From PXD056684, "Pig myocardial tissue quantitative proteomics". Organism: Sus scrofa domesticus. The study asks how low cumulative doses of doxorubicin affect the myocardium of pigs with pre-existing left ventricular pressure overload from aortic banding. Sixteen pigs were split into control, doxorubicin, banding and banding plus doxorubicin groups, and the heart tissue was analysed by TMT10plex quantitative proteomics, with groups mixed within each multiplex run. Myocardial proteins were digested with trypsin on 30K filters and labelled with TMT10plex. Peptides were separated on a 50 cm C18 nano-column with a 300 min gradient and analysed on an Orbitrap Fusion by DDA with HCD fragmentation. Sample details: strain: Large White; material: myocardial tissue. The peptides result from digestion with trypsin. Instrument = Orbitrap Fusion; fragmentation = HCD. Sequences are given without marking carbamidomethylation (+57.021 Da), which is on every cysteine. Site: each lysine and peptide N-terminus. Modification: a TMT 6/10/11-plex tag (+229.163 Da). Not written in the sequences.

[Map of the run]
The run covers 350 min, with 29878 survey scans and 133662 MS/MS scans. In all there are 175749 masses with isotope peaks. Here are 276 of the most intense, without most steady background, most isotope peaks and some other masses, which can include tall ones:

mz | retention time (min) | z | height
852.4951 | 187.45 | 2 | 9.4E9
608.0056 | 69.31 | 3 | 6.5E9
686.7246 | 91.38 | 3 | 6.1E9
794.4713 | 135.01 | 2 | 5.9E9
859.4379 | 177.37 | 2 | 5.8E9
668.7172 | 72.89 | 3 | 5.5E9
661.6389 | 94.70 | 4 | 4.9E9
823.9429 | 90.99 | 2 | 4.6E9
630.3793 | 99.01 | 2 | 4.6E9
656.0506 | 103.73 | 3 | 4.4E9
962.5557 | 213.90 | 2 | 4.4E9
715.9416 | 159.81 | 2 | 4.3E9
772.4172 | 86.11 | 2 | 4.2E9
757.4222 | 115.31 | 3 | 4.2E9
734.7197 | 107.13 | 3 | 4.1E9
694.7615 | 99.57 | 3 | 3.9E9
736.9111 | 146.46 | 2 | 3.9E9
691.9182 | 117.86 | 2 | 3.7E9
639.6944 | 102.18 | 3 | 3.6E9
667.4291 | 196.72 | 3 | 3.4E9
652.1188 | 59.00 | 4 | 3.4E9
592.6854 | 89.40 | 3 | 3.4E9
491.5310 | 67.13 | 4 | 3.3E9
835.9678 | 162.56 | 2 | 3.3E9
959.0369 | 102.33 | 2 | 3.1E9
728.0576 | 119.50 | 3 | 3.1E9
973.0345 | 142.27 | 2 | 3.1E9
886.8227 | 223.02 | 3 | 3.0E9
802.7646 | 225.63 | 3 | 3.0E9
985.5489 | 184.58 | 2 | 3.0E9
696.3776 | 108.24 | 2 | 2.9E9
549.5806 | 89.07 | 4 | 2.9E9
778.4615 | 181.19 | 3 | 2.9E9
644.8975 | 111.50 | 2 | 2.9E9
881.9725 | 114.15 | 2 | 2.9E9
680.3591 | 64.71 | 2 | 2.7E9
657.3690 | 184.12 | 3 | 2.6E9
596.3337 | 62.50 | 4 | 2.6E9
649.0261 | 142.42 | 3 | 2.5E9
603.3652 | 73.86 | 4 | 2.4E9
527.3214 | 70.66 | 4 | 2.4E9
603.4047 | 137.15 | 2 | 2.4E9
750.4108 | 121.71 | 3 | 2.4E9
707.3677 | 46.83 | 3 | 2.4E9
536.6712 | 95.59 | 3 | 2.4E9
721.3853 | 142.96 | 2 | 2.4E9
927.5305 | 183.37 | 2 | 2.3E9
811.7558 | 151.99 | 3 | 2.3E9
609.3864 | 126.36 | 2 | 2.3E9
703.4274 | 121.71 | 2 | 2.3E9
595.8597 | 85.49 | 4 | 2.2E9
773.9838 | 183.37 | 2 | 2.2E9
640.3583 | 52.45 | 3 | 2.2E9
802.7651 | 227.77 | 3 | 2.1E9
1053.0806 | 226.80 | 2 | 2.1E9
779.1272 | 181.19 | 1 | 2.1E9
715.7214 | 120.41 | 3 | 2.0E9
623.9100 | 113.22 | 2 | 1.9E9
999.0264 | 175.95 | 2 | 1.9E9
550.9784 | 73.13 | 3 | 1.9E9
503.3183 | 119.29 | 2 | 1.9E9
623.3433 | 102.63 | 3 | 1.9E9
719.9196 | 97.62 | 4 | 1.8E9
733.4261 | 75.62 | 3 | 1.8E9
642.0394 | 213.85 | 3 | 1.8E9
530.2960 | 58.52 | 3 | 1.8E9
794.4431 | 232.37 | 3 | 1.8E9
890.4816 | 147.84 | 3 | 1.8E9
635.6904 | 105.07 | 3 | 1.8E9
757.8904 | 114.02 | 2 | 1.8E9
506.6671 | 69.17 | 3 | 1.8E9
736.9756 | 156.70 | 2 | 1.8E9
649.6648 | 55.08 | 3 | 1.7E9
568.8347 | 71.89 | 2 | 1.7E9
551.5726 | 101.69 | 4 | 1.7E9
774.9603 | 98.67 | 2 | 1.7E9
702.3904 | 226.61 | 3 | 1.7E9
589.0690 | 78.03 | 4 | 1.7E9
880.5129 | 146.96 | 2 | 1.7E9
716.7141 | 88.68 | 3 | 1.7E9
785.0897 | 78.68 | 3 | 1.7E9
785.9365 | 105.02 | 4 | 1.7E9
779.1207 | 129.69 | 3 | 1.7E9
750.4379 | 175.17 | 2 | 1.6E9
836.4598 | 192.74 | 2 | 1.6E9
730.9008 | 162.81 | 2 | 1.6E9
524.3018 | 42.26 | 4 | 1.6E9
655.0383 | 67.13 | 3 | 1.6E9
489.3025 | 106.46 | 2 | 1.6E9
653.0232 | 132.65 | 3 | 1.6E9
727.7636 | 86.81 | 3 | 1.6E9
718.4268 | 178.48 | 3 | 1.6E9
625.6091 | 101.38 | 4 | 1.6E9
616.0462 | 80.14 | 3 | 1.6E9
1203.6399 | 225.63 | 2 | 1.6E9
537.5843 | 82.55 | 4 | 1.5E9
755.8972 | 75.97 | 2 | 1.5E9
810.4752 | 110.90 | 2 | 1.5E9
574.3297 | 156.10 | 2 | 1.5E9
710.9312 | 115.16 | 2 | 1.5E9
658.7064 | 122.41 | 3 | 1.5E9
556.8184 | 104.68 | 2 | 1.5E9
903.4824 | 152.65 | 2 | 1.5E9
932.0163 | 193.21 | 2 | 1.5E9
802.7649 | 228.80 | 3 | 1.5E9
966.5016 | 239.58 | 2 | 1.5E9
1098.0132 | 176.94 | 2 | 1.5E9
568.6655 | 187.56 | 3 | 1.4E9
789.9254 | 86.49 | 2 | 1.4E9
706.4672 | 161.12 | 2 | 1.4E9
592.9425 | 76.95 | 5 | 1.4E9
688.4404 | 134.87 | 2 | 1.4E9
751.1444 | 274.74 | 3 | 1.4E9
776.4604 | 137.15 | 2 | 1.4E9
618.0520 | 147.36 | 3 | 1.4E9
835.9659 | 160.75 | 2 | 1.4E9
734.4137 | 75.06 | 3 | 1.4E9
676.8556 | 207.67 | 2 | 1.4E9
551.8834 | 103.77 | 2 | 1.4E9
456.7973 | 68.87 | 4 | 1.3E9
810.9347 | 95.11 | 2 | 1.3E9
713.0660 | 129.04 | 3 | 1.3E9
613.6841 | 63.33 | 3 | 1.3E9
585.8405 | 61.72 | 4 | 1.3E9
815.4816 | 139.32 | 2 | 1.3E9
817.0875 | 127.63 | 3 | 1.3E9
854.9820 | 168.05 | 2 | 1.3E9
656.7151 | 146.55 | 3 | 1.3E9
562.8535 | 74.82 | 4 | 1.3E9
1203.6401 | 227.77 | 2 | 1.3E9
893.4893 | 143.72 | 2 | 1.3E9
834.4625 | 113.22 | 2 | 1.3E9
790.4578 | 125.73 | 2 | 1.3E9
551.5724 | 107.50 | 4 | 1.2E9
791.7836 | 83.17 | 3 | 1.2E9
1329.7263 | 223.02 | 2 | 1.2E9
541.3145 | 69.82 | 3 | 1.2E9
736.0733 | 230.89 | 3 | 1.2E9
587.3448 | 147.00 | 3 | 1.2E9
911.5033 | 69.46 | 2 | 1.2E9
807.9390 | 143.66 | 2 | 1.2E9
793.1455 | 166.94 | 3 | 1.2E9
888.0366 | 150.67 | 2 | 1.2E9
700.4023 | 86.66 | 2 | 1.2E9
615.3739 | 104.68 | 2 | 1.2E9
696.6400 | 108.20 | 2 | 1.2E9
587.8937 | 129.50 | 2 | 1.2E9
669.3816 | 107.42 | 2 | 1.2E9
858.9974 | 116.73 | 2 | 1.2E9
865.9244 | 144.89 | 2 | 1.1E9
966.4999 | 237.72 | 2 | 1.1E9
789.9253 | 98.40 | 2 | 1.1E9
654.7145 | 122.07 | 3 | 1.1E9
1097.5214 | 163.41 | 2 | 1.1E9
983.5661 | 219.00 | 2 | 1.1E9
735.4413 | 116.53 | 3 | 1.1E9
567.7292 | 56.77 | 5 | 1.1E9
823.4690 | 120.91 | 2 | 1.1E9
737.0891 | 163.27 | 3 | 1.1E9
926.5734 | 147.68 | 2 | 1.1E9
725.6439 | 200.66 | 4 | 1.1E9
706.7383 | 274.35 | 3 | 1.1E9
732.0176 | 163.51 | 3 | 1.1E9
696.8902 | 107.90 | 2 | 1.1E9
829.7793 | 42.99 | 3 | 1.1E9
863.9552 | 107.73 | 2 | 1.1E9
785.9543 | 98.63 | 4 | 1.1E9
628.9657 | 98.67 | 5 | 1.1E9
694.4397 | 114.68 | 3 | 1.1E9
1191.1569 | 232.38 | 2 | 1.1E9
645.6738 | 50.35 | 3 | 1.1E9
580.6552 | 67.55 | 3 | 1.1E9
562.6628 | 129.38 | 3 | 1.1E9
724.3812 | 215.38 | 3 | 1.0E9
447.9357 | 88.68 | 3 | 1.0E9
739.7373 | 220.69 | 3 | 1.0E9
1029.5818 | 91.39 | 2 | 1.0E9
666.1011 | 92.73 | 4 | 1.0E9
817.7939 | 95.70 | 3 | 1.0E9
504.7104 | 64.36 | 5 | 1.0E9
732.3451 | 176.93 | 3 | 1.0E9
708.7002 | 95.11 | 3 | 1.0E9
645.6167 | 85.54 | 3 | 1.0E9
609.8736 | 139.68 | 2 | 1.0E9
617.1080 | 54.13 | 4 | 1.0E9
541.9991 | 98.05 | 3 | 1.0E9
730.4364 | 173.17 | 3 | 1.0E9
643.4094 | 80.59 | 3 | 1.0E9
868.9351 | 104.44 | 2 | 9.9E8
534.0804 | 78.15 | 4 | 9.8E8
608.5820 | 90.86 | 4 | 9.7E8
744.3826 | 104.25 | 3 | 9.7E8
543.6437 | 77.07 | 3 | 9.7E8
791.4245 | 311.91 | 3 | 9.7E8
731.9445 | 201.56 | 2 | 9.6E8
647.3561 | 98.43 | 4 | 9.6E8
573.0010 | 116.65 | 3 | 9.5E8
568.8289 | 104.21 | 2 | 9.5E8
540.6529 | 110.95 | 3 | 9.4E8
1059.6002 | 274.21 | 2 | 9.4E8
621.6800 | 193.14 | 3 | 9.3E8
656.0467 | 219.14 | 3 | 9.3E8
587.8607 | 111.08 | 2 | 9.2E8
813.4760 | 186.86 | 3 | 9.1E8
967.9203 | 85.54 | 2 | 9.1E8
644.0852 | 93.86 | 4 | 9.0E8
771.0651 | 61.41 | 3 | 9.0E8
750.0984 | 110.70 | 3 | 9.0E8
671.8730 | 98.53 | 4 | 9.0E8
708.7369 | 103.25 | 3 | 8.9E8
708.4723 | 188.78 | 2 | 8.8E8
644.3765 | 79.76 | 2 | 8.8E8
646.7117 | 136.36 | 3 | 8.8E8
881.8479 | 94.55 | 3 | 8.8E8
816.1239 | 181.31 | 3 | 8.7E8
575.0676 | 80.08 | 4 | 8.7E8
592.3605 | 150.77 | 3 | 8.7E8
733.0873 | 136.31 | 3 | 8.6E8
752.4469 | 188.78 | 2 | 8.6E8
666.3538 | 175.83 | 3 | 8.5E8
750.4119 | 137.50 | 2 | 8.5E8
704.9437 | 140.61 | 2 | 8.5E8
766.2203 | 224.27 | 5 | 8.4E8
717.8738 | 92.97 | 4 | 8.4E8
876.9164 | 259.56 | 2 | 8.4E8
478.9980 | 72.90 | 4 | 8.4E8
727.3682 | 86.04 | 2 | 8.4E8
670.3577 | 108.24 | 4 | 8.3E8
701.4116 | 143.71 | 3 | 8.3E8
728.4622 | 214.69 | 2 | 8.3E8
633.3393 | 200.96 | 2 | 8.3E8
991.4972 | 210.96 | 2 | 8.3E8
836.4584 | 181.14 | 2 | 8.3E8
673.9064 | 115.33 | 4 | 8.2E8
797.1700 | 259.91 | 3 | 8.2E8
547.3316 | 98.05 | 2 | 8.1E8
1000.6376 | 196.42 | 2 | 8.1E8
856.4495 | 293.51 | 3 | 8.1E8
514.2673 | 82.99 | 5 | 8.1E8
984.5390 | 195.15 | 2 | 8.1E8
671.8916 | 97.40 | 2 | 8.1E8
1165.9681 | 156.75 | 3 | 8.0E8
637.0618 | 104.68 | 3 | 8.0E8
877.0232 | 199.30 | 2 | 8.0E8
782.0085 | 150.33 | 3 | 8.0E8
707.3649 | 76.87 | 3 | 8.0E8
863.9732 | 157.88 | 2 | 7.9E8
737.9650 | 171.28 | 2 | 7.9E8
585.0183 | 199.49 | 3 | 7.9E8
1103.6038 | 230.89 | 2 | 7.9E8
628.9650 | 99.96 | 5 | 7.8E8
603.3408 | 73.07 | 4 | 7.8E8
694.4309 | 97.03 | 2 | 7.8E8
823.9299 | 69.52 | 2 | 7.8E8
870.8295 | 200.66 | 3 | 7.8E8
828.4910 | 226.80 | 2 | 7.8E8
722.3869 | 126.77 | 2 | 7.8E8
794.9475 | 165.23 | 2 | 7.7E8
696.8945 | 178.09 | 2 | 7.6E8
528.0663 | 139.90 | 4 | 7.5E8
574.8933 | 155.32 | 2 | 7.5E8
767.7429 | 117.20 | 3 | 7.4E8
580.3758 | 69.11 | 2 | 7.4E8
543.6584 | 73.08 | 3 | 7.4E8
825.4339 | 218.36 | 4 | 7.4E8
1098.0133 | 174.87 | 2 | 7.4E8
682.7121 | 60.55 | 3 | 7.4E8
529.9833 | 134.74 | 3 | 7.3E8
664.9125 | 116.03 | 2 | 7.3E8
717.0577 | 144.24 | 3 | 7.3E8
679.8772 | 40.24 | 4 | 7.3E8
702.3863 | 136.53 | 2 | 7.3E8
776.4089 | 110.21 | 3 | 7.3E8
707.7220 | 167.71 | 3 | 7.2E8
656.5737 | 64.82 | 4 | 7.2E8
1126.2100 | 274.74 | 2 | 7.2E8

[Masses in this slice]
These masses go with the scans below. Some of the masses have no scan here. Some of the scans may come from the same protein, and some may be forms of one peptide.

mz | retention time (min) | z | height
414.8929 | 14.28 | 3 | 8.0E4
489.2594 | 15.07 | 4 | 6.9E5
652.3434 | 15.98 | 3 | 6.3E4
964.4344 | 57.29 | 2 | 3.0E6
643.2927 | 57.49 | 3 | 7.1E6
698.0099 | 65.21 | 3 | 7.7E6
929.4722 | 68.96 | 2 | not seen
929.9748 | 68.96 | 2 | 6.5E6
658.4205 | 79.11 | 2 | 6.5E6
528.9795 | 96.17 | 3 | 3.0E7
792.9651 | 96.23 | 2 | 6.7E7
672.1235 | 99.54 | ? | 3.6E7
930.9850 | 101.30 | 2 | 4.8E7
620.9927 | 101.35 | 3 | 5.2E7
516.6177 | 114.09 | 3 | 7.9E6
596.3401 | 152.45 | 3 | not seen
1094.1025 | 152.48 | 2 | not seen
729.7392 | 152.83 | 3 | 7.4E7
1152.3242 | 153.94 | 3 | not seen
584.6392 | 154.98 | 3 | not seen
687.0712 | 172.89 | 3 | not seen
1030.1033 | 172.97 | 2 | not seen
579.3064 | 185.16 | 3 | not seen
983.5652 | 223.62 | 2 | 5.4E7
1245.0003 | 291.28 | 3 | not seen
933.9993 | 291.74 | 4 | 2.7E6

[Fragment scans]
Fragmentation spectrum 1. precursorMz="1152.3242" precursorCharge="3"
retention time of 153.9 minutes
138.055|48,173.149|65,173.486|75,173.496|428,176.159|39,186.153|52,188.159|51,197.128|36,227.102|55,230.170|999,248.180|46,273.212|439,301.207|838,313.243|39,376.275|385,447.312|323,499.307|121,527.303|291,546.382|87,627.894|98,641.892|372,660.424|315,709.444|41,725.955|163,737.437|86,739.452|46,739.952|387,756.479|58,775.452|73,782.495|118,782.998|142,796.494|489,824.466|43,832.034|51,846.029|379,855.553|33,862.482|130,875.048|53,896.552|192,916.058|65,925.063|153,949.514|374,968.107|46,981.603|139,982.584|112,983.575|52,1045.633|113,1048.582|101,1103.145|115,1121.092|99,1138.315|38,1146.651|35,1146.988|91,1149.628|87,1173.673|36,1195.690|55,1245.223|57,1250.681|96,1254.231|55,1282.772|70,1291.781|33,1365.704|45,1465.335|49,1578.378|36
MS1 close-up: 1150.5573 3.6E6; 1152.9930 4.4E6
Annotation: 197.13 is int(PV), 227.10 is int(PE), 230.17 is tag ion, 273.21 is a1+, 301.21 is b1+, 376.28 is y1+, 447.31 is y2+, 499.31 is a3+, 527.30 is b3+, 546.38 is y3+, 641.89 is b8++, 660.42 is y4+, 709.44 is a5+, 737.44 is b5+, 739.95 is b10++, 756.48 is int(PISTK), 775.45 is y5+, 796.49 is b11++, 824.47 is b6+, 846.03 is b12++, 862.48 is y6+, 896.55 is b13++, 916.06 is b14-H2O++, 925.06 is b14++, 949.51 is y7+, 981.60 is b15++, 1045.63 is b16++, 1048.58 is y8+, 1103.15 is b17++, 1146.65 is p-NH3+++, 1146.99 is p-NH3+++ 13C, 1149.63 is y9+, 1195.69 is b19-NH3++, 1245.22 is b20-NH3++, 1250.68 is y10+, 1282.77 is b8+, 1365.70 is y11+
Peptide call: APEPISTKPVIVTGLQDTTVSSDNVAK (confidence 99%)

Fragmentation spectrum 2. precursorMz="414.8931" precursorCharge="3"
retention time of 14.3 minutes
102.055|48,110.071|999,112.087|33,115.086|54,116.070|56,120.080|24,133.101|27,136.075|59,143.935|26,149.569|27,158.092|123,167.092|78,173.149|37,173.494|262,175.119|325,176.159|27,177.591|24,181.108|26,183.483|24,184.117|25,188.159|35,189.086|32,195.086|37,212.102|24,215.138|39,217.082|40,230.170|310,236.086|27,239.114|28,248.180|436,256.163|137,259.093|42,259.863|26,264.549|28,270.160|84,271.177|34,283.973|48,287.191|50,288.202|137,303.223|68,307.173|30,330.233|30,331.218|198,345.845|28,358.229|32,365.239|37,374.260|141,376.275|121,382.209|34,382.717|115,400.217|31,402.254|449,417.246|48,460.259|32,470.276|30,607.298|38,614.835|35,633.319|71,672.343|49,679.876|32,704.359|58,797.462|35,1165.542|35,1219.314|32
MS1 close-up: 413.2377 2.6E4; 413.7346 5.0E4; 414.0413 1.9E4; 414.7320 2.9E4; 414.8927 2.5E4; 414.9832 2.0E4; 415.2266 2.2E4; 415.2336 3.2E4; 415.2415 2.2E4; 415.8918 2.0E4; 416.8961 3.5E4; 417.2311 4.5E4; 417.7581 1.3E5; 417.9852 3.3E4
Annotation: 102.06 is imm E, 110.07 is imm H, 112.09 is imm R-NH3, 158.09 is y1-NH3+, 175.12 is y1+, 189.09 is int(SE-CO), 217.08 is int(SE), 230.17 is tag ion, 259.09 is int(EE), 270.16 is b3++, 271.18 is y2-NH3+, 288.20 is y2+, 303.22 is a1+, 331.22 is b1+, 374.26 is a2+, 400.22 is y3-NH3+, 402.25 is b2+, 417.25 is y3+, 633.32 is y5+, 704.36 is y6+
Peptide call: TAHASEEIR (confidence 95%)

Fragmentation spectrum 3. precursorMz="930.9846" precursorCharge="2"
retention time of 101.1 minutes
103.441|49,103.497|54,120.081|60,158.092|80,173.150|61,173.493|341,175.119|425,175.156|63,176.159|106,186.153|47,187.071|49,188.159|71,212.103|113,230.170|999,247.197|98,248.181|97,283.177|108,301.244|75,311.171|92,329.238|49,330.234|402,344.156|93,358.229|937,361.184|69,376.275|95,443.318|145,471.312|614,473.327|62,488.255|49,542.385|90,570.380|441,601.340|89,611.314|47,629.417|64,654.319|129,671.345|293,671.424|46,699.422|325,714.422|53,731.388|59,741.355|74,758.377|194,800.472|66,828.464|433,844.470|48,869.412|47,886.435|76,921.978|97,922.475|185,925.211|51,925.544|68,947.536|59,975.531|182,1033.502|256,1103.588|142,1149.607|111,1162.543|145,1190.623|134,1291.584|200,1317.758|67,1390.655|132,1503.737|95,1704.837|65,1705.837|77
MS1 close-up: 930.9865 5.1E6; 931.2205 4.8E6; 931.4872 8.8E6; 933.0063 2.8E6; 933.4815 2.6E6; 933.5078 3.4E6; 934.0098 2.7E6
Annotation: 120.08 is imm F, 158.09 is y1-NH3+, 175.12 is y1+, 187.07 is int(GE), 212.10 is int(PGG), 230.17 is tag ion, 311.17 is int(PGGV), 330.23 is a1+, 344.16 is y3-NH3+, 358.23 is b1+, 361.18 is y3+, 443.32 is a2+, 471.31 is b2+, 542.39 is a3+, 570.38 is b3+, 654.32 is y7-NH3+, 671.35 is y7+, 671.42 is a4+, 699.42 is b4+, 741.36 is y8-NH3+, 758.38 is y8+, 800.47 is a5+, 828.46 is b5+, 869.41 is y9-NH3+, 886.44 is y9+, 921.98 is p-H2O++, 922.48 is p-NH3++, 947.54 is a6+, 975.53 is b6+, 1033.50 is y10+, 1103.59 is b7+, 1162.54 is y11+, 1190.62 is b8+, 1291.58 is y12+, 1390.66 is y13+, 1503.74 is y14+
Peptide call: QLVEEFQSPGGVGER (confidence 99%)

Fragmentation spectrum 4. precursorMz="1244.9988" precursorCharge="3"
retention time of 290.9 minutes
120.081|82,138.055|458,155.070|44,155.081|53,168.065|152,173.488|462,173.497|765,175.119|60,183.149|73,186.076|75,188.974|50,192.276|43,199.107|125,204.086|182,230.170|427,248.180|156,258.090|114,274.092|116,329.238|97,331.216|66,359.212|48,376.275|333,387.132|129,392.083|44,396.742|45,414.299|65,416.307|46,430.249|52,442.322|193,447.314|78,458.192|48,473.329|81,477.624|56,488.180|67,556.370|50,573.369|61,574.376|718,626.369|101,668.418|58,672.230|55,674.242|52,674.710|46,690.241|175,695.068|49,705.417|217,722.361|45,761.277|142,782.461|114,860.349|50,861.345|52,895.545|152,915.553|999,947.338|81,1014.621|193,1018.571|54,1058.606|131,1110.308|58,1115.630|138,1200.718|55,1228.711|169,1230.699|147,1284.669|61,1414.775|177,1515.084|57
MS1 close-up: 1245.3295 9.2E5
Annotation: 199.11 is int(PT), 230.17 is tag ion, 258.09 is int(PC), 329.24 is b1+, 376.28 is y1+, 387.13 is int(EPC), 442.32 is b2+, 488.18 is int(PCET), 556.37 is y3-H2O+, 574.38 is y3+, 668.42 is b4+, 690.24 is int(PCETSD), 705.42 is y4+, 782.46 is b5+, 895.55 is b6+, 915.55 is y6+, 1014.62 is y7+, 1058.61 is b7+, 1115.63 is b8+, 1200.72 is a9+, 1228.71 is b9+, 1230.70 is y9+, 1414.78 is b11+
Peptide call: VLPENIYGIGEPCETSDAVLISEVPLMPTK at M+3 (confidence 99%)

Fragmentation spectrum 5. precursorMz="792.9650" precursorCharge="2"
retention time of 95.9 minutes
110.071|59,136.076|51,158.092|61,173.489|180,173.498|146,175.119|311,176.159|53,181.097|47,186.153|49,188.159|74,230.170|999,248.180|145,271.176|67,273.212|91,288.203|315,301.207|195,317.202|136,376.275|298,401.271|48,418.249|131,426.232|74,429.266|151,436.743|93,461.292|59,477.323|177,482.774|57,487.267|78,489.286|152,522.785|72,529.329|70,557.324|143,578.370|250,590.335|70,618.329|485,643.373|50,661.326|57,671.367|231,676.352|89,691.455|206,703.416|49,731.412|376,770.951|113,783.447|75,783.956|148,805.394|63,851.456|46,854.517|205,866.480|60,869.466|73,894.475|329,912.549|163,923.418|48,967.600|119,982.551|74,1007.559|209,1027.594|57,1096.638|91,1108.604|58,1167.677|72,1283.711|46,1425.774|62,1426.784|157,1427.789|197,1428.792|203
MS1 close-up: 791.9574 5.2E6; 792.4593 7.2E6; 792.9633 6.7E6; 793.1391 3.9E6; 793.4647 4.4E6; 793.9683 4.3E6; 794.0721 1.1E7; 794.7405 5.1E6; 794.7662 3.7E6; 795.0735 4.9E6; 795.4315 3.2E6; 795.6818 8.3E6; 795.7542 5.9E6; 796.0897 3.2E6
Annotation: 136.08 is imm Y, 230.17 is tag ion, 317.20 is b1+, 376.28 is y1+, 418.25 is b2+, 461.29 is a3+, 477.32 is y2+, 489.29 is b3+, 578.37 is y3+, 590.34 is a4+, 618.33 is b4+, 691.46 is y4+, 703.42 is a5+, 731.41 is b5+, 783.96 is p-H2O++, 854.52 is y5+, 866.48 is a6+, 894.48 is b6+, 967.60 is y6+, 1007.56 is b7+, 1096.64 is y7+, 1108.60 is b8+, 1167.68 is y8+
Peptide call: STAELYLTTK (confidence 99%)
Likely also present: AQQNPTLLAELR (2+), giving 175.12 is y1+, 288.20 is y2+, 429.27 is b2+, 557.32 is b3+, 671.37 is b4+, 869.47 is b6+, 912.55 is y8+, 982.55 is b7+

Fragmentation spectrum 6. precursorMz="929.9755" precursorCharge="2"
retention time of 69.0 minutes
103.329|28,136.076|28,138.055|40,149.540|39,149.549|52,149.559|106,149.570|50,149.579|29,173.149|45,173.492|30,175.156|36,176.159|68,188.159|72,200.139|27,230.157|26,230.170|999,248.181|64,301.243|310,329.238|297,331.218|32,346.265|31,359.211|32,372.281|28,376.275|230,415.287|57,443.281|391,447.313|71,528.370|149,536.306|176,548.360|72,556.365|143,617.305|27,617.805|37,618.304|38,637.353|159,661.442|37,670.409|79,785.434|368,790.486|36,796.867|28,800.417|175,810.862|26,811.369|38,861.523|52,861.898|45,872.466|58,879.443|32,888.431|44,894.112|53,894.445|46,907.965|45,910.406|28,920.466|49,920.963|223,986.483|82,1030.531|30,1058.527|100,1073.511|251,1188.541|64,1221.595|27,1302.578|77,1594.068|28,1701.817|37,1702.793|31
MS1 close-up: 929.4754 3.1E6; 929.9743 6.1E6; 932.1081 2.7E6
Annotation: 136.08 is imm Y, 230.17 is tag ion, 301.24 is a1+, 329.24 is b1+, 376.28 is y1+, 415.29 is a2+, 443.28 is b2+, 528.37 is a3+, 536.31 is y2+, 556.37 is b3+, 637.35 is y3+, 670.41 is b4+, 785.43 is b5+, 800.42 is y4+, 872.47 is b6+, 920.47 is p-H2O++, 920.96 is p-NH3++, 986.48 is y6+, 1030.53 is a8+, 1058.53 is b8+, 1073.51 is y7+, 1188.54 is y8+, 1221.60 is b9+, 1302.58 is y9+
Peptide call: VNINDSGEYTCK at M+1 (confidence 99%)

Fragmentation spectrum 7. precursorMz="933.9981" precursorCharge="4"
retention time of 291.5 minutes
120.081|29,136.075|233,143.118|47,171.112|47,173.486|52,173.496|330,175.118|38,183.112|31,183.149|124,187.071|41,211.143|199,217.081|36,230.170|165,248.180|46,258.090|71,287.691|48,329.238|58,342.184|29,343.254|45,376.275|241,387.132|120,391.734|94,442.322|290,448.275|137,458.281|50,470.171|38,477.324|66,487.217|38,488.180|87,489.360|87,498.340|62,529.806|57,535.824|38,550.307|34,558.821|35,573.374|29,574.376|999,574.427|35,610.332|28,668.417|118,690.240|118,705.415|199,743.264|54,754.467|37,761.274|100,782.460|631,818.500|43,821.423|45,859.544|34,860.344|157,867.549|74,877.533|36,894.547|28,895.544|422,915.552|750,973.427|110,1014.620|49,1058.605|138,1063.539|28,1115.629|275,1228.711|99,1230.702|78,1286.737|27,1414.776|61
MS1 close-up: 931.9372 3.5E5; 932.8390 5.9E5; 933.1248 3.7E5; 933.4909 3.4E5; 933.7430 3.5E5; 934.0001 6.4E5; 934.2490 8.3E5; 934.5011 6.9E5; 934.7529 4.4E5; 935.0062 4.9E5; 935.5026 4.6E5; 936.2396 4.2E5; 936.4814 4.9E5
Annotation: 136.08 is imm Y, 143.12 is int(GI-CO), 171.11 is int(GI), 183.15 is int(LP-CO), 187.07 is int(GE), 211.14 is int(LP), 217.08 is int(SE), 230.17 is tag ion, 258.09 is int(PC), 287.69 is y3++, 329.24 is b1+, 342.18 is int(PLM), 376.28 is y1+, 387.13 is int(EPC), 442.32 is b2+, 458.28 is y6++, 477.32 is y2+, 488.18 is int(PCET), 574.38 is y3+, 668.42 is b4+, 690.24 is int(PCETSD), 705.42 is y4+, 754.47 is a5+, 782.46 is b5+, 818.50 is y5+, 867.55 is a6+, 877.53 is b6-H2O+, 895.54 is b6+, 915.55 is y6+, 1014.62 is y7+, 1058.61 is b7+, 1115.63 is b8+, 1228.71 is b9+, 1230.70 is y9+, 1414.78 is b11+
Peptide call: VLPENIYGIGEPCETSDAVLISEVPLMPTK at M+3 (confidence 99%)

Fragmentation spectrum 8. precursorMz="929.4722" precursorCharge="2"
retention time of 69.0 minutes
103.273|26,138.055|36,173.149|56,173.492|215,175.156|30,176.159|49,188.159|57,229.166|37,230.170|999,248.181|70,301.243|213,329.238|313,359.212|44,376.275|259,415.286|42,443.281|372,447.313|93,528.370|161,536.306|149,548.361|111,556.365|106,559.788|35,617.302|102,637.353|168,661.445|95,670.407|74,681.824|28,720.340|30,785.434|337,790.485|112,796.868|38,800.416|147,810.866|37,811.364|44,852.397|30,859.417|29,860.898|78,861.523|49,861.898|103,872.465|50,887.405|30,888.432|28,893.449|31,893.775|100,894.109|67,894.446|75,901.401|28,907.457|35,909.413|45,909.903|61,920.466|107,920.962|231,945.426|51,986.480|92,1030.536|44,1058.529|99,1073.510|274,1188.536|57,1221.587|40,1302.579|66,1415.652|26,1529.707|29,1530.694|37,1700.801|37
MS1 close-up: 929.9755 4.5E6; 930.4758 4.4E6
Annotation: 230.17 is tag ion, 301.24 is a1+, 329.24 is b1+, 376.28 is y1+, 415.29 is a2+, 443.28 is b2+, 528.37 is a3+, 536.31 is y2+, 556.37 is b3+, 637.35 is y3+, 670.41 is b4+, 785.43 is b5+, 800.42 is y4+, 872.47 is b6+, 920.47 is p-H2O++, 920.96 is p-NH3++, 986.48 is y6+, 1030.54 is a8+, 1058.53 is b8+, 1073.51 is y7+, 1188.54 is y8+, 1221.59 is b9+, 1302.58 is y9+, 1415.65 is y10+, 1529.71 is y11+
Peptide call: VNINDSGEYTCK (confidence 99%)

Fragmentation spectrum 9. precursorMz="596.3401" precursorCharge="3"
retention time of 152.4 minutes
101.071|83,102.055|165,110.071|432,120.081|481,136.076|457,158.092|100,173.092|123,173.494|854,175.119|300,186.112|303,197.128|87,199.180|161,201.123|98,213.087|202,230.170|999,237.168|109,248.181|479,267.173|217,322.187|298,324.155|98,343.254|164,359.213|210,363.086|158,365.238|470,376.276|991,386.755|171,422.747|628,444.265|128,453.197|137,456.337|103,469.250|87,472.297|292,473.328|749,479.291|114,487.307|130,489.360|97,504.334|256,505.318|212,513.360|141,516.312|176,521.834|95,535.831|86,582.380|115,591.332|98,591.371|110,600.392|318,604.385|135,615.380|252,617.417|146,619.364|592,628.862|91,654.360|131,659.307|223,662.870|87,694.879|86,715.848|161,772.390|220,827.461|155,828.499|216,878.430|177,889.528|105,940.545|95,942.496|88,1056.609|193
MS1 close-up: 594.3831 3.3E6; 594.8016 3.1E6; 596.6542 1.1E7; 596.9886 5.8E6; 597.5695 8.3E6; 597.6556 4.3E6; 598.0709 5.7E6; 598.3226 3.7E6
Annotation: 102.06 is imm E, 120.08 is imm F, 230.17 is tag ion, 237.17 is y2++, 324.16 is int(PPE), 359.21 is b1+, 376.28 is y1+, 453.20 is int(PPEE), 472.30 is b2+, 473.33 is y2+, 591.37 is a3+, 619.36 is b3+
Peptide call: ELFPPEELEPK at M+1 (confidence 99%)

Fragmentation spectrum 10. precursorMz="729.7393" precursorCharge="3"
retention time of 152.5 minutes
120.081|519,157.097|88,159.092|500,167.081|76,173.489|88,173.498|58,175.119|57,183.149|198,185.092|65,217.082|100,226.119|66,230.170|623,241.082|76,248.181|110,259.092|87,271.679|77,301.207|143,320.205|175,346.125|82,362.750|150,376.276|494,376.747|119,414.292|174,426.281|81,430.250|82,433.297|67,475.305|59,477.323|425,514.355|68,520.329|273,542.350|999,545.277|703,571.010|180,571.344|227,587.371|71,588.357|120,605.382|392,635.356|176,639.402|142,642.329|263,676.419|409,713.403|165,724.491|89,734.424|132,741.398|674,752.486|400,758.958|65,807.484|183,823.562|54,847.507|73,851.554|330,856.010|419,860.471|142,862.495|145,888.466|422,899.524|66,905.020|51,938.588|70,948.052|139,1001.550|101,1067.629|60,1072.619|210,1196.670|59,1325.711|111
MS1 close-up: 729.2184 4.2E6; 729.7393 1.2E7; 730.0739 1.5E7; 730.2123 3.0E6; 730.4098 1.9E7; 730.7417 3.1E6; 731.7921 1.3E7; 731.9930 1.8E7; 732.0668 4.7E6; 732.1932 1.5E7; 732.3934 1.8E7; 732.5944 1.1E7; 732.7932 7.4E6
Annotation: 159.09 is imm W, 230.17 is tag ion, 301.21 is b1+, 346.13 is int(SEE), 376.28 is y1+, 414.29 is b2+, 477.32 is y2+, 514.36 is a3+, 542.35 is b3+, 587.37 is y3-H2O+, 588.36 is y3-NH3+, 605.38 is y3+, 639.40 is b4+, 676.42 is y4+, 724.49 is a5+, 752.49 is b5+, 823.56 is a6+, 851.55 is b6+, 862.50 is y5+, 938.59 is b7+, 1067.63 is b8+, 1196.67 is b9+, 1325.71 is b10+
Peptide call: ALQPIVSEEEWAQTK (confidence 99%)

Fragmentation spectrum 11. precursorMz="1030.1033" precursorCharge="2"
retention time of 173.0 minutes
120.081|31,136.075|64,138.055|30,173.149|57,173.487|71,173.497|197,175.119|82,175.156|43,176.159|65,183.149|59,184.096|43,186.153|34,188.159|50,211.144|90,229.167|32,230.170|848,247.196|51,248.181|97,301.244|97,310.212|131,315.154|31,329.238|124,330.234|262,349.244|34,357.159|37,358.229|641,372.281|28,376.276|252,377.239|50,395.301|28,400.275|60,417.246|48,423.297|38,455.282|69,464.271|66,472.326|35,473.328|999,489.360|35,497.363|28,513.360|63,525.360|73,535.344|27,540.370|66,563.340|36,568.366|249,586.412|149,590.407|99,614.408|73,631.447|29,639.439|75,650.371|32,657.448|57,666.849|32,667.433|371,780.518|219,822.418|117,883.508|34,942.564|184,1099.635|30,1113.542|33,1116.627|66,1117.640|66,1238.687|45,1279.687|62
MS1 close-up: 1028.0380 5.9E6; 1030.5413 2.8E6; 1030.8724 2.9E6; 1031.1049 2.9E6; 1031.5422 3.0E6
Annotation: 136.08 is imm Y, 183.15 is int(PL-CO), 211.14 is int(PL), 230.17 is tag ion, 310.21 is int(PLV), 330.23 is a1+, 357.16 is int(PGMA), 358.23 is b1+, 376.28 is y1+, 423.30 is int(PLVI), 455.28 is b2+, 473.33 is y2+, 540.37 is a3+, 568.37 is b3+, 586.41 is y3+, 639.44 is y4-H2O+, 657.45 is y4+, 667.43 is b4+, 780.52 is b5+, 942.56 is y7+, 1099.64 is b8-H2O+, 1116.63 is y9+, 1117.64 is b8+, 1279.69 is y10+
Peptide call: QPLVIYSSPGMALPK (confidence 99%)
Likely also present: FSVSGDYQLEDTLK (2+), giving 464.27 is b2+, 489.36 is y2+, 563.34 is b3+, 590.41 is y3+, 650.37 is b4+, 822.42 is b6+, 1113.54 is b8+, 1238.69 is y8+

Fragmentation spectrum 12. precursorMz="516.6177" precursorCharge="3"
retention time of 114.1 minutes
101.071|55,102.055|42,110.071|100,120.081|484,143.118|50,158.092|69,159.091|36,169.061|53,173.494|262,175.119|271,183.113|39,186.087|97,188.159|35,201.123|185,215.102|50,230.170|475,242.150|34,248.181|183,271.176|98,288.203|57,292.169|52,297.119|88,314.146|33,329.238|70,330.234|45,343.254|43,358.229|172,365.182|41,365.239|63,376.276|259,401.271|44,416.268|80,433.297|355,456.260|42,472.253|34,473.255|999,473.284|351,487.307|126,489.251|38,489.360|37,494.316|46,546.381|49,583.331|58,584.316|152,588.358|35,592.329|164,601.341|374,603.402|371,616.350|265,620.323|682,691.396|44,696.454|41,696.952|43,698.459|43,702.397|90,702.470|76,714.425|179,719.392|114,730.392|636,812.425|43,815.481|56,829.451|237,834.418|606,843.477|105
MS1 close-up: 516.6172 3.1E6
Annotation: 101.07 is imm Q, 120.08 is imm F, 158.09 is y1-NH3+, 175.12 is y1+, 186.09 is int(QG), 215.10 is int(VD), 230.17 is tag ion, 242.15 is int(LQ), 271.18 is y2-NH3+, 288.20 is y2+, 314.15 is int(QGQ), 330.23 is a1+, 358.23 is b1+, 456.26 is y4-NH3+, 473.26 is b2+, 473.28 is y4+, 584.32 is y5-NH3+, 592.33 is a3+, 601.34 is y5+, 620.32 is b3+, 691.40 is a4+, 714.43 is y6+, 719.39 is b4+, 812.43 is y7-NH3+, 829.45 is y7+, 834.42 is b5+
Peptide call: QDFVDLQGQLR (confidence 99%)

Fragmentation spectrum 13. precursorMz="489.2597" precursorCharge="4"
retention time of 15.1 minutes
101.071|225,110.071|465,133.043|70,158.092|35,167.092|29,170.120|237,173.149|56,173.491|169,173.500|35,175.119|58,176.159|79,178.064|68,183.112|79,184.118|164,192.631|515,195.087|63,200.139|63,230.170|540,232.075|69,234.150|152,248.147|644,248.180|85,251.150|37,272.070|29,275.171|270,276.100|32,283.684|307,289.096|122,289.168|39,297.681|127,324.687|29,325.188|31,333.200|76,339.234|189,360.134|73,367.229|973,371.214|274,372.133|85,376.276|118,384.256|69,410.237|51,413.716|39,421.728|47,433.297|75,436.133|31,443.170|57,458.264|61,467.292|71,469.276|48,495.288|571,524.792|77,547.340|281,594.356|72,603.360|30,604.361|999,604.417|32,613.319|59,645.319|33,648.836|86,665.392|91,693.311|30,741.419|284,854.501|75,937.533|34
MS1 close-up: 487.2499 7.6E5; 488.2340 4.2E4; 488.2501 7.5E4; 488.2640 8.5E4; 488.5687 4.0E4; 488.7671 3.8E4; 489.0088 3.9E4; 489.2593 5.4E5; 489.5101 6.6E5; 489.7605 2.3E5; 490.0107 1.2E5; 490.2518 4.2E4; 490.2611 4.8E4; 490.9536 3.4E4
Annotation: 101.07 is imm Q, 110.07 is imm H, 133.04 is imm C(cam), 167.09 is int(HG-CO), 184.12 is b1++, 195.09 is int(HG), 230.17 is tag ion, 232.08 is int(AC), 248.15 is b2++, 251.15 is int(LH), 276.10 is int(QM[Oxidation]), 289.10 is int(CQ), 289.17 is b3-NH3++, 297.68 is b3++, 324.69 is b4-NH3++, 333.20 is b4++, 339.23 is a1+, 360.13 is int(ACQ), 367.23 is b1+, 371.21 is y6++, 376.28 is y1+, 433.30 is y2+, 436.13 is int(CQM[Oxidation]), 467.29 is a2+, 495.29 is b2+, 547.34 is y4+, 594.36 is b3+, 604.36 is y5+, 613.32 is y10-CH4SO++, 645.32 is y10++, 665.39 is b4+, 741.42 is y6+, 854.50 is y7+
Peptide call: HQVACQM[Oxidation]LHGGGGK (confidence 99%)

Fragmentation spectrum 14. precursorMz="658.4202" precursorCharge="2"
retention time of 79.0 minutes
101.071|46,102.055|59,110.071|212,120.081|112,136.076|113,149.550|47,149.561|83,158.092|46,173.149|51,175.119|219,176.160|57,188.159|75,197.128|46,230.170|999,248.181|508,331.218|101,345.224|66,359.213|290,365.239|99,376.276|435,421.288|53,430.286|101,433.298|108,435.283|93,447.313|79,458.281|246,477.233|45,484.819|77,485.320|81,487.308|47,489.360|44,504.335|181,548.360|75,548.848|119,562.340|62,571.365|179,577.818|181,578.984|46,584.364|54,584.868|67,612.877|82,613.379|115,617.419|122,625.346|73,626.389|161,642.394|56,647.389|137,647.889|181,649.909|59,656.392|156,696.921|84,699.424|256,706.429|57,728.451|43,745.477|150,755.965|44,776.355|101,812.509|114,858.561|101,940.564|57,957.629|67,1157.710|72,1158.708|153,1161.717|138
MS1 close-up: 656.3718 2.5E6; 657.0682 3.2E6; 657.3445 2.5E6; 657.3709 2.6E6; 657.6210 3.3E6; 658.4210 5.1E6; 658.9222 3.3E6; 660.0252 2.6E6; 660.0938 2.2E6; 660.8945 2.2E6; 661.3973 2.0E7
Annotation: 101.07 is imm Q, 102.06 is imm E, 230.17 is tag ion, 331.22 is a1+, 359.21 is b1+, 376.28 is y1+, 430.29 is a2+, 458.28 is b2+, 487.31 is y2-NH3+, 504.34 is y2+, 571.37 is b3+, 617.42 is y3+, 649.91 is p-NH3++, 699.42 is b4+, 728.45 is y4-NH3+, 745.48 is y4+, 812.51 is b5+, 858.56 is y5+, 940.56 is b6+, 957.63 is y6+
Peptide call: EVIQIQK (confidence 90%)

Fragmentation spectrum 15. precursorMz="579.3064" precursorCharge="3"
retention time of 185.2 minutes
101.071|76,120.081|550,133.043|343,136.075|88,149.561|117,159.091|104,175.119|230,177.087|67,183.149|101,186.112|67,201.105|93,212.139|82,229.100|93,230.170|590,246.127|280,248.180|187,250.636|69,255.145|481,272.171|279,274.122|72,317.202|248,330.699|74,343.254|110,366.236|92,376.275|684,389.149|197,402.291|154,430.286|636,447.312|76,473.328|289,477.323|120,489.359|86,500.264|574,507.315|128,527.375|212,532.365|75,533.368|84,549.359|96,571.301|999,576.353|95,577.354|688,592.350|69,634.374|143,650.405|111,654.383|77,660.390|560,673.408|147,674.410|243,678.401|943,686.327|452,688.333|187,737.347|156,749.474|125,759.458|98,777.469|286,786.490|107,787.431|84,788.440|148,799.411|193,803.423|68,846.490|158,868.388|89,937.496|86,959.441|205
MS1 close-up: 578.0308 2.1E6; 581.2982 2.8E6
Annotation: 120.08 is imm F, 133.04 is imm C(cam), 175.12 is y1+, 201.11 is int(PM-CO), 229.10 is int(PM), 230.17 is tag ion, 246.13 is int(CL-CO), 250.64 is y4++, 255.15 is y2-NH3+, 272.17 is y2+, 274.12 is int(CL), 317.20 is b1+, 389.15 is int(CLD), 402.29 is a2+, 430.29 is b2+, 500.26 is y4+, 549.36 is a3+, 571.30 is y5+, 577.35 is b3+, 650.41 is a4+, 660.39 is b4-H2O+, 678.40 is b4+, 686.33 is y6+, 749.47 is a5+, 759.46 is b5-H2O+, 777.47 is b5+, 799.41 is y7+, 937.50 is b6+, 959.44 is y8+
Peptide call: SIFTVCLDAPMPR (confidence 99%)

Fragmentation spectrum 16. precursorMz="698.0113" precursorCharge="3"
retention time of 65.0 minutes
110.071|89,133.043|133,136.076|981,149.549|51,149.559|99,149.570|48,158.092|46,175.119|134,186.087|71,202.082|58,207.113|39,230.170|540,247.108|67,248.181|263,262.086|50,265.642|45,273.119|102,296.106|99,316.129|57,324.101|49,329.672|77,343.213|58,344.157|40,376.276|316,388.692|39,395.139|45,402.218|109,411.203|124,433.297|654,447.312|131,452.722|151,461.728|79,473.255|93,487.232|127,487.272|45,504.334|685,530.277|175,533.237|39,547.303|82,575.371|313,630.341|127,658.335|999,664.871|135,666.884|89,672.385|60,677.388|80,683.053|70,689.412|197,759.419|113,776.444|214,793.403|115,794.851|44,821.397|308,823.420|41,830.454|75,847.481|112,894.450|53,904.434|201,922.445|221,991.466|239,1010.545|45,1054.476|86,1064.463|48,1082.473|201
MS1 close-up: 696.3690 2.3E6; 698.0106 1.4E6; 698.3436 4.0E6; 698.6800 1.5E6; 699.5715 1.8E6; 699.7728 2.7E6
Annotation: 133.04 is imm C(cam), 136.08 is imm Y, 158.09 is int(GQ-CO), 186.09 is int(GQ), 202.08 is int(SN), 230.17 is tag ion, 262.09 is int(TC), 273.12 is int(ASN), 296.11 is int(CY-CO), 324.10 is int(CY), 344.16 is int(ASNA), 376.28 is y1+, 395.14 is int(CYA), 402.22 is b2+, 433.30 is y2+, 473.26 is b3+, 504.33 is y3+, 530.28 is b4+, 575.37 is y4+, 630.34 is a5+, 658.34 is b5+, 672.39 is y5-NH3+, 689.41 is y5+, 759.42 is y6-NH3+, 776.44 is y6+, 793.40 is a6+, 821.40 is b6+, 830.45 is y7-NH3+, 847.48 is y7+, 894.45 is a7+, 904.43 is b7-H2O+, 922.45 is b7+, 1010.55 is y8+, 1054.48 is a8+, 1064.46 is b8-H2O+, 1082.47 is b8+
Peptide call: GDAGQYTCYASNAAGK (confidence 99%)

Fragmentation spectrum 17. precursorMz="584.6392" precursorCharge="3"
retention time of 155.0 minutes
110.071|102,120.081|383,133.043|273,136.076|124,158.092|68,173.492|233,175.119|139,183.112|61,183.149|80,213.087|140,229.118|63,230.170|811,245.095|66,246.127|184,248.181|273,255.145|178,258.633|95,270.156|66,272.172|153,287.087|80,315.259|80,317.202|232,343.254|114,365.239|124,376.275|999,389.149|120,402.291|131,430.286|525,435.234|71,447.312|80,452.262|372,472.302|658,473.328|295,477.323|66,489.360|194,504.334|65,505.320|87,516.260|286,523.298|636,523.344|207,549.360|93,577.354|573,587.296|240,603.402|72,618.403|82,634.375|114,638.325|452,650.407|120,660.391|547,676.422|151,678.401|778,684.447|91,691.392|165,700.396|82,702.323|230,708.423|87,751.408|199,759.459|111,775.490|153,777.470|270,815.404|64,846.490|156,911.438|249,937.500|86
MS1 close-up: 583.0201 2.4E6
Compared with scan 15, the neutral mass is about 16.00 Da heavier. Recurring here: scan 15's b1+, b2+, b3+, b4+, b5+, b6+, y1+ and y2+. Shifted by that mass, divided by the ion's charge: that scan's y4+ to 516.26, y4++ to 258.63, y5+ to 587.30, y6+ to 702.32, y7+ to 815.40.
Annotation: 120.08 is imm F, 133.04 is imm C(cam), 158.09 is y1-NH3+, 175.12 is y1+, 230.17 is tag ion, 255.15 is y2-NH3+, 258.63 is y4++, 272.17 is y2+, 317.20 is b1+, 389.15 is int(CLD), 402.29 is a2+, 430.29 is b2+, 452.26 is y4-CH4SO+, 516.26 is y4+, 523.30 is y5-CH4SO+, 549.36 is a3+, 577.35 is b3+, 587.30 is y5+, 638.33 is y6-CH4SO+, 650.41 is a4+, 660.39 is b4-H2O+, 678.40 is b4+, 702.32 is y6+, 751.41 is y7-CH4SO+, 759.46 is b5-H2O+, 777.47 is b5+, 815.40 is y7+, 911.44 is y8-CH4SO+, 937.50 is b6+
Peptide call: SIFTVCLDAPM[Oxidation]PR (confidence 99%)

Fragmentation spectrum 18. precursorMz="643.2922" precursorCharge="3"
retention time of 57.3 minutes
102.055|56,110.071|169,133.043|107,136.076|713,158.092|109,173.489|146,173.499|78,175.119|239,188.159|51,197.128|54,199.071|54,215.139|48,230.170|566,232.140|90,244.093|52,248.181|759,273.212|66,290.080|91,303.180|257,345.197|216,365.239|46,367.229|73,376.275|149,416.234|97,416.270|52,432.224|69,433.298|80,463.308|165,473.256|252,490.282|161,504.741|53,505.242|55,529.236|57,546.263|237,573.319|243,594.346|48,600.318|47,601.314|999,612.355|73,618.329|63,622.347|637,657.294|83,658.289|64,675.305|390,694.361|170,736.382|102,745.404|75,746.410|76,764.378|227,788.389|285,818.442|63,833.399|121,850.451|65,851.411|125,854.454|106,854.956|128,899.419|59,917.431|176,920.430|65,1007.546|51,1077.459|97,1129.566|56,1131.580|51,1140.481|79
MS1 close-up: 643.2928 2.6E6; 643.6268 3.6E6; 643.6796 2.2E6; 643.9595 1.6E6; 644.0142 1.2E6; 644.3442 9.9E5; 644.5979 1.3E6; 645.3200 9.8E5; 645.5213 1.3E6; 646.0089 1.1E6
Annotation: 102.06 is imm E, 133.04 is imm C(cam), 136.08 is imm Y, 158.09 is y1-NH3+, 175.12 is y1+, 230.17 is tag ion, 232.14 is y2+, 244.09 is int(EN), 290.08 is int(CE), 303.18 is y3+, 345.20 is b1+, 416.23 is b2+, 432.22 is y4+, 473.26 is b3+, 529.24 is y5-NH3+, 546.26 is y5+, 573.32 is a4+, 601.31 is b4+, 657.29 is y6-H2O+, 675.31 is y6+, 736.38 is a5+, 764.38 is b5+, 788.39 is y7+, 833.40 is b6-H2O+, 851.41 is b6+, 899.42 is y8-H2O+, 917.43 is y8+, 1077.46 is y9+, 1140.48 is b8+
Peptide call: DAGQYSCEIENEAGR (confidence 99%)

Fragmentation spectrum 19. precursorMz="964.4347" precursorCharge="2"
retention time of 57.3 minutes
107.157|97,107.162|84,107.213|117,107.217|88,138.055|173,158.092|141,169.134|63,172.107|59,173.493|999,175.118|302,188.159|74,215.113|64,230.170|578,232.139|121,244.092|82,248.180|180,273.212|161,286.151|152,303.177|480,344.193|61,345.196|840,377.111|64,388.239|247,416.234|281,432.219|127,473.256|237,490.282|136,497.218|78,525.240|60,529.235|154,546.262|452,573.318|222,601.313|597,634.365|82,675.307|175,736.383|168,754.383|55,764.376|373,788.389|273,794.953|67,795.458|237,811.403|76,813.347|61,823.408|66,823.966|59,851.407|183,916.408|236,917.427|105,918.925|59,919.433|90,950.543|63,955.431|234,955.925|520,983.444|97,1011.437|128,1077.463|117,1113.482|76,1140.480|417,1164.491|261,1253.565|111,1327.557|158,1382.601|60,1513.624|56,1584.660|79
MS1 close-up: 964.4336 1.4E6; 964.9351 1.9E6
The same neutral mass as scan 18, in a different charge state and at about the same time. Recurring here: scan 18's y2+, y3+, y4+, y5+, y6+, y7+, y8+ and y9+.
Annotation: 158.09 is y1-NH3+, 175.12 is y1+, 215.11 is y2-NH3+, 230.17 is tag ion, 232.14 is y2+, 244.09 is int(EN), 286.15 is y3-NH3+, 303.18 is y3+, 345.20 is b1+, 377.11 is int(SCE), 388.24 is a2+, 416.23 is b2+, 432.22 is y4+, 473.26 is b3+, 529.24 is y5-NH3+, 546.26 is y5+, 573.32 is a4+, 601.31 is b4+, 675.31 is y6+, 736.38 is a5+, 764.38 is b5+, 788.39 is y7+, 823.41 is a6+, 851.41 is b6+, 917.43 is y8+, 955.43 is p-H2O++, 955.93 is p-NH3++, 983.44 is a7+, 1011.44 is b7+, 1077.46 is y9+, 1140.48 is b8+, 1164.49 is y10+, 1253.57 is b9+, 1327.56 is y11+, 1382.60 is b10+
Peptide call: DAGQYSCEIENEAGR (confidence 99%)

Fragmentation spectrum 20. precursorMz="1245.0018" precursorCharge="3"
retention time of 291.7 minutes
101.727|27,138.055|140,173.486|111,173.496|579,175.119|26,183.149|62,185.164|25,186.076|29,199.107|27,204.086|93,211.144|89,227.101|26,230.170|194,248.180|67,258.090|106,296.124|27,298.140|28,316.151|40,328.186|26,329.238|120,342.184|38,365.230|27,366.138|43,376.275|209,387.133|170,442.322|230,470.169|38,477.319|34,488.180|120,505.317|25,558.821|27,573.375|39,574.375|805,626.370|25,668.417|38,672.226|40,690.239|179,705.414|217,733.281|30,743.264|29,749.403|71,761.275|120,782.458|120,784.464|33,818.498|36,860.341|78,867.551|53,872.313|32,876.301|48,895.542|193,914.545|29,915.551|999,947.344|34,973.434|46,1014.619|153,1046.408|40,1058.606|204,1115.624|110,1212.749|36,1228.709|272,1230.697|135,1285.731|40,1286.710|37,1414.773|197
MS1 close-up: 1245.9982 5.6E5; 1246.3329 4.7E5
Annotation: 183.15 is int(LP-CO), 199.11 is int(PT), 211.14 is int(LP), 227.10 is int(PE), 230.17 is tag ion, 258.09 is int(PC), 298.14 is int(SEV-H2O), 316.15 is int(SEV), 329.24 is b1+, 342.18 is int(PLM), 376.28 is y1+, 387.13 is int(EPC), 442.32 is b2+, 477.32 is y2+, 488.18 is int(PCET), 574.38 is y3+, 668.42 is b4+, 690.24 is int(PCETSD), 705.41 is y4+, 782.46 is b5+, 818.50 is y5+, 867.55 is a6+, 895.54 is b6+, 915.55 is y6+, 1014.62 is y7+, 1058.61 is b7+, 1115.62 is b8+, 1228.71 is b9+, 1230.70 is y9+, 1285.73 is b10+, 1414.77 is b11+
Peptide call: VLPENIYGIGEPCETSDAVLISEVPLMPTK at M+3 (confidence 99%)

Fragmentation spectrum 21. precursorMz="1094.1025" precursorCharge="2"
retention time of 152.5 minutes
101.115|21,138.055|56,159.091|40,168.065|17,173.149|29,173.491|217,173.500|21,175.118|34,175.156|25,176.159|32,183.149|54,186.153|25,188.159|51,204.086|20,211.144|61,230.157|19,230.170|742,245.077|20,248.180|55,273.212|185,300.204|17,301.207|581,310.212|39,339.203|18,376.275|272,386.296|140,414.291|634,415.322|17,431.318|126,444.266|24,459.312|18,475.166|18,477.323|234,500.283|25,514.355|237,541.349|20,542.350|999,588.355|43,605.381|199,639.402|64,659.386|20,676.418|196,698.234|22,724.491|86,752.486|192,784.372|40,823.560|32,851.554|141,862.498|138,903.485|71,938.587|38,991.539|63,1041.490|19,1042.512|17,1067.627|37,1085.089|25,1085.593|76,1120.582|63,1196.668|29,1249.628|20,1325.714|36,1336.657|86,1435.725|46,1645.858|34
The same neutral mass as scan 10, in a different charge state and at about the same time. The peaks in common include that scan's b8+, b9+, b10+, y1+, y2+, y3+, y4+ and y5+.
Annotation: 159.09 is imm W, 183.15 is int(PI-CO), 211.14 is int(PI), 230.17 is tag ion, 273.21 is a1+, 301.21 is b1+, 310.21 is int(PIV), 339.20 is int(LQP), 376.28 is y1+, 386.30 is a2+, 414.29 is b2+, 459.31 is y2-H2O+, 475.17 is int(SEEE), 477.32 is y2+, 514.36 is a3+, 542.35 is b3+, 588.36 is y3-NH3+, 605.38 is y3+, 639.40 is b4+, 659.39 is y4-NH3+, 676.42 is y4+, 724.49 is a5+, 752.49 is b5+, 823.56 is a6+, 851.55 is b6+, 862.50 is y5+, 938.59 is b7+, 991.54 is y6+, 1067.63 is b8+, 1085.59 is p-NH3++, 1120.58 is y7+, 1196.67 is b9+, 1249.63 is y8+, 1325.71 is b10+, 1336.66 is y9+, 1435.73 is y10+, 1645.86 is y12+
Peptide call: ALQPIVSEEEWAQTK (confidence 99%)

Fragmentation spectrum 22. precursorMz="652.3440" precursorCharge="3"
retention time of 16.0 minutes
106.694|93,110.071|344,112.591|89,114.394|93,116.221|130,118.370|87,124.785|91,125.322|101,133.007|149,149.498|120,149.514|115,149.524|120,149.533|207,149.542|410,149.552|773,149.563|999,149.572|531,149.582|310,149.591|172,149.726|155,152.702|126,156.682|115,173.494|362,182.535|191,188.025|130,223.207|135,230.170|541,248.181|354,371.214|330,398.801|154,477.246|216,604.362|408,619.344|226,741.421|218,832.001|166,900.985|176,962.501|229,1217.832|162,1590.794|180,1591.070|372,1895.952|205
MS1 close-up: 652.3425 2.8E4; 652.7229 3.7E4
Annotation: 110.07 is imm H, 230.17 is tag ion, 371.21 is y6++, 477.25 is b6++, 604.36 is y5+, 741.42 is y6+
Peptide call: HQVACQM[Oxidation]LHGGGGK at M+1 (confidence 60%)

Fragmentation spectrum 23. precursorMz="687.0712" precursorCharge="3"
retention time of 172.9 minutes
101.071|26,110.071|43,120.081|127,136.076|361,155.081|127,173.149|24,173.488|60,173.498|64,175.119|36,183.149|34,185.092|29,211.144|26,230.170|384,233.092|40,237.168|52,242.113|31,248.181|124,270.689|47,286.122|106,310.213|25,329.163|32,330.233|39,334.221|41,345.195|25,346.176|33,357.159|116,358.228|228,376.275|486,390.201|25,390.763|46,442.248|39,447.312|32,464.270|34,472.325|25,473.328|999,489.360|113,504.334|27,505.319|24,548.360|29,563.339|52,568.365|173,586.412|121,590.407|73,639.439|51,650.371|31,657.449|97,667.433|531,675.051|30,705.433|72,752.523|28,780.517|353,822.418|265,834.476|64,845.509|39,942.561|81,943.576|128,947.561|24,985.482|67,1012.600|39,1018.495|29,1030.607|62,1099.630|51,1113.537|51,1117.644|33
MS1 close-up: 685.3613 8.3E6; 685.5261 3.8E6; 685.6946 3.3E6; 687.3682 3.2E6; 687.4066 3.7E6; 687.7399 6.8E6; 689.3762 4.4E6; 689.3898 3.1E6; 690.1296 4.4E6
Same neutral mass as scan 11, in a different charge state and at about the same time. The peaks in common include that scan's b4+, b5+, b8+, y1+, y2+, y3+, y4+ and y7+.
Annotation: 101.07 is imm Q, 136.08 is imm Y, 155.08 is int(PG), 183.15 is int(PL-CO), 185.09 is int(SP), 211.14 is int(PL), 230.17 is tag ion, 237.17 is y2++, 242.11 is int(SPG), 286.12 is int(PGM), 310.21 is int(PLV), 330.23 is a1+, 357.16 is int(PGMA), 358.23 is b1+, 376.28 is y1+, 473.33 is y2+, 568.37 is b3+, 586.41 is y3+, 639.44 is y4-H2O+, 657.45 is y4+, 667.43 is b4+, 752.52 is a5+, 780.52 is b5+, 845.51 is y6+, 942.56 is y7+, 943.58 is b6+, 1012.60 is b7-H2O+, 1030.61 is b7+, 1099.63 is b8-H2O+, 1117.64 is b8+
Peptide call: QPLVIYSSPGMALPK (confidence 99%)
Likely also present: FSVSGDYQLEDTLK (3+), giving 464.27 is b2+, 489.36 is y2+, 563.34 is b3+, 590.41 is y3+, 650.37 is b4+, 705.43 is y4+, 822.42 is b6+, 834.48 is y5+, 947.56 is y6+, 985.48 is b7+, 1113.54 is b8+

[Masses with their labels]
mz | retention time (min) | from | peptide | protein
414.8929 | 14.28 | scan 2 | TAHASEEIR | a variant or close relative of Titin (A0A8D1CN76)
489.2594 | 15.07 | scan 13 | HQVACQM[Oxidation]LHGGGGK | Carnitine O-acetyltransferase (A0A8D1T612)
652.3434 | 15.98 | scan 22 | HQVACQM[Oxidation]LHGGGGK at M+1 (uncertain) | Carnitine O-acetyltransferase (A0A8D1T612), if the peptide is right
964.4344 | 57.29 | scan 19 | DAGQYSCEIENEAGR | a variant or close relative of Titin (A0A8D1CN76)
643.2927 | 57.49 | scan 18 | DAGQYSCEIENEAGR | a variant or close relative of Titin (A0A8D1CN76)
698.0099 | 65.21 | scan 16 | GDAGQYTCYASNAAGK | a variant or close relative of Titin (A0A8D1CN76)
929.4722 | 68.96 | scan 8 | VNINDSGEYTCK | a variant or close relative of Titin (A0A8D1CN76)
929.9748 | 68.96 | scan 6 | VNINDSGEYTCK at M+1 | a variant or close relative of Titin (A0A8D1CN76)
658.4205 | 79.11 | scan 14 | EVIQIQK | a variant or close relative of Titin (A0A8D1CN76)
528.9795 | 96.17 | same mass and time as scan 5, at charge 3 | STAELYLTTK | a variant or close relative of Titin (A0A8D1CN76)
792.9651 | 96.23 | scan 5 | STAELYLTTK | a variant or close relative of Titin (A0A8D1CN76)
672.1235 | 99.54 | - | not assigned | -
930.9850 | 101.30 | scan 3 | QLVEEFQSPGGVGER | Carnitine O-acetyltransferase (A0A8D1T612)
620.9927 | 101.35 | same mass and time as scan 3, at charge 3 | QLVEEFQSPGGVGER | Carnitine O-acetyltransferase (A0A8D1T612)
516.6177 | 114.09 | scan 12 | QDFVDLQGQLR | Carnitine O-acetyltransferase (A0A8D1T612)
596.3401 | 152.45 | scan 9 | ELFPPEELEPK at M+1 | a variant or close relative of Titin (A0A8D1CN76)
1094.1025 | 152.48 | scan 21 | ALQPIVSEEEWAQTK | Carnitine O-acetyltransferase (A0A8D1T612)
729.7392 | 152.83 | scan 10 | ALQPIVSEEEWAQTK | Carnitine O-acetyltransferase (A0A8D1T612)
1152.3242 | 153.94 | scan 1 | APEPISTKPVIVTGLQDTTVSSDNVAK | a variant or close relative of Titin (A0A8D1CN76)
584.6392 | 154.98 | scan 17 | SIFTVCLDAPM[Oxidation]PR | Carnitine O-acetyltransferase (A0A8D1T612)
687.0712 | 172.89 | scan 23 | QPLVIYSSPGMALPK | Carnitine O-acetyltransferase (A0A8D1T612)
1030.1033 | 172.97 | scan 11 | QPLVIYSSPGMALPK | Carnitine O-acetyltransferase (A0A8D1T612)
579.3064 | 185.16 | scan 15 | SIFTVCLDAPMPR | Carnitine O-acetyltransferase (A0A8D1T612)
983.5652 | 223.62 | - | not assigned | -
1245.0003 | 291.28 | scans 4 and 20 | VLPENIYGIGEPCETSDAVLISEVPLMPTK at M+3 | a variant or close relative of Titin (A0A8D1CN76)
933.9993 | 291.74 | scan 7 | VLPENIYGIGEPCETSDAVLISEVPLMPTK at M+3 | a variant or close relative of Titin (A0A8D1CN76)

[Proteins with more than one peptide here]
- Scans 1, 2, 4, 5, 6, 7, 8, 9, 14, 16, 18, 19 and 20: 9 peptides of Titin (A0A8D1CN76) or of its close relatives.
- Scans 3, 10, 11, 12, 13, 15, 17, 21 and 23: 6 peptides of Carnitine O-acetyltransferase (A0A8D1T612). These scans cover residues 71-100, 130-155, 300-312 and 320-333 of its 684 residues. Scan 22 may belong here too.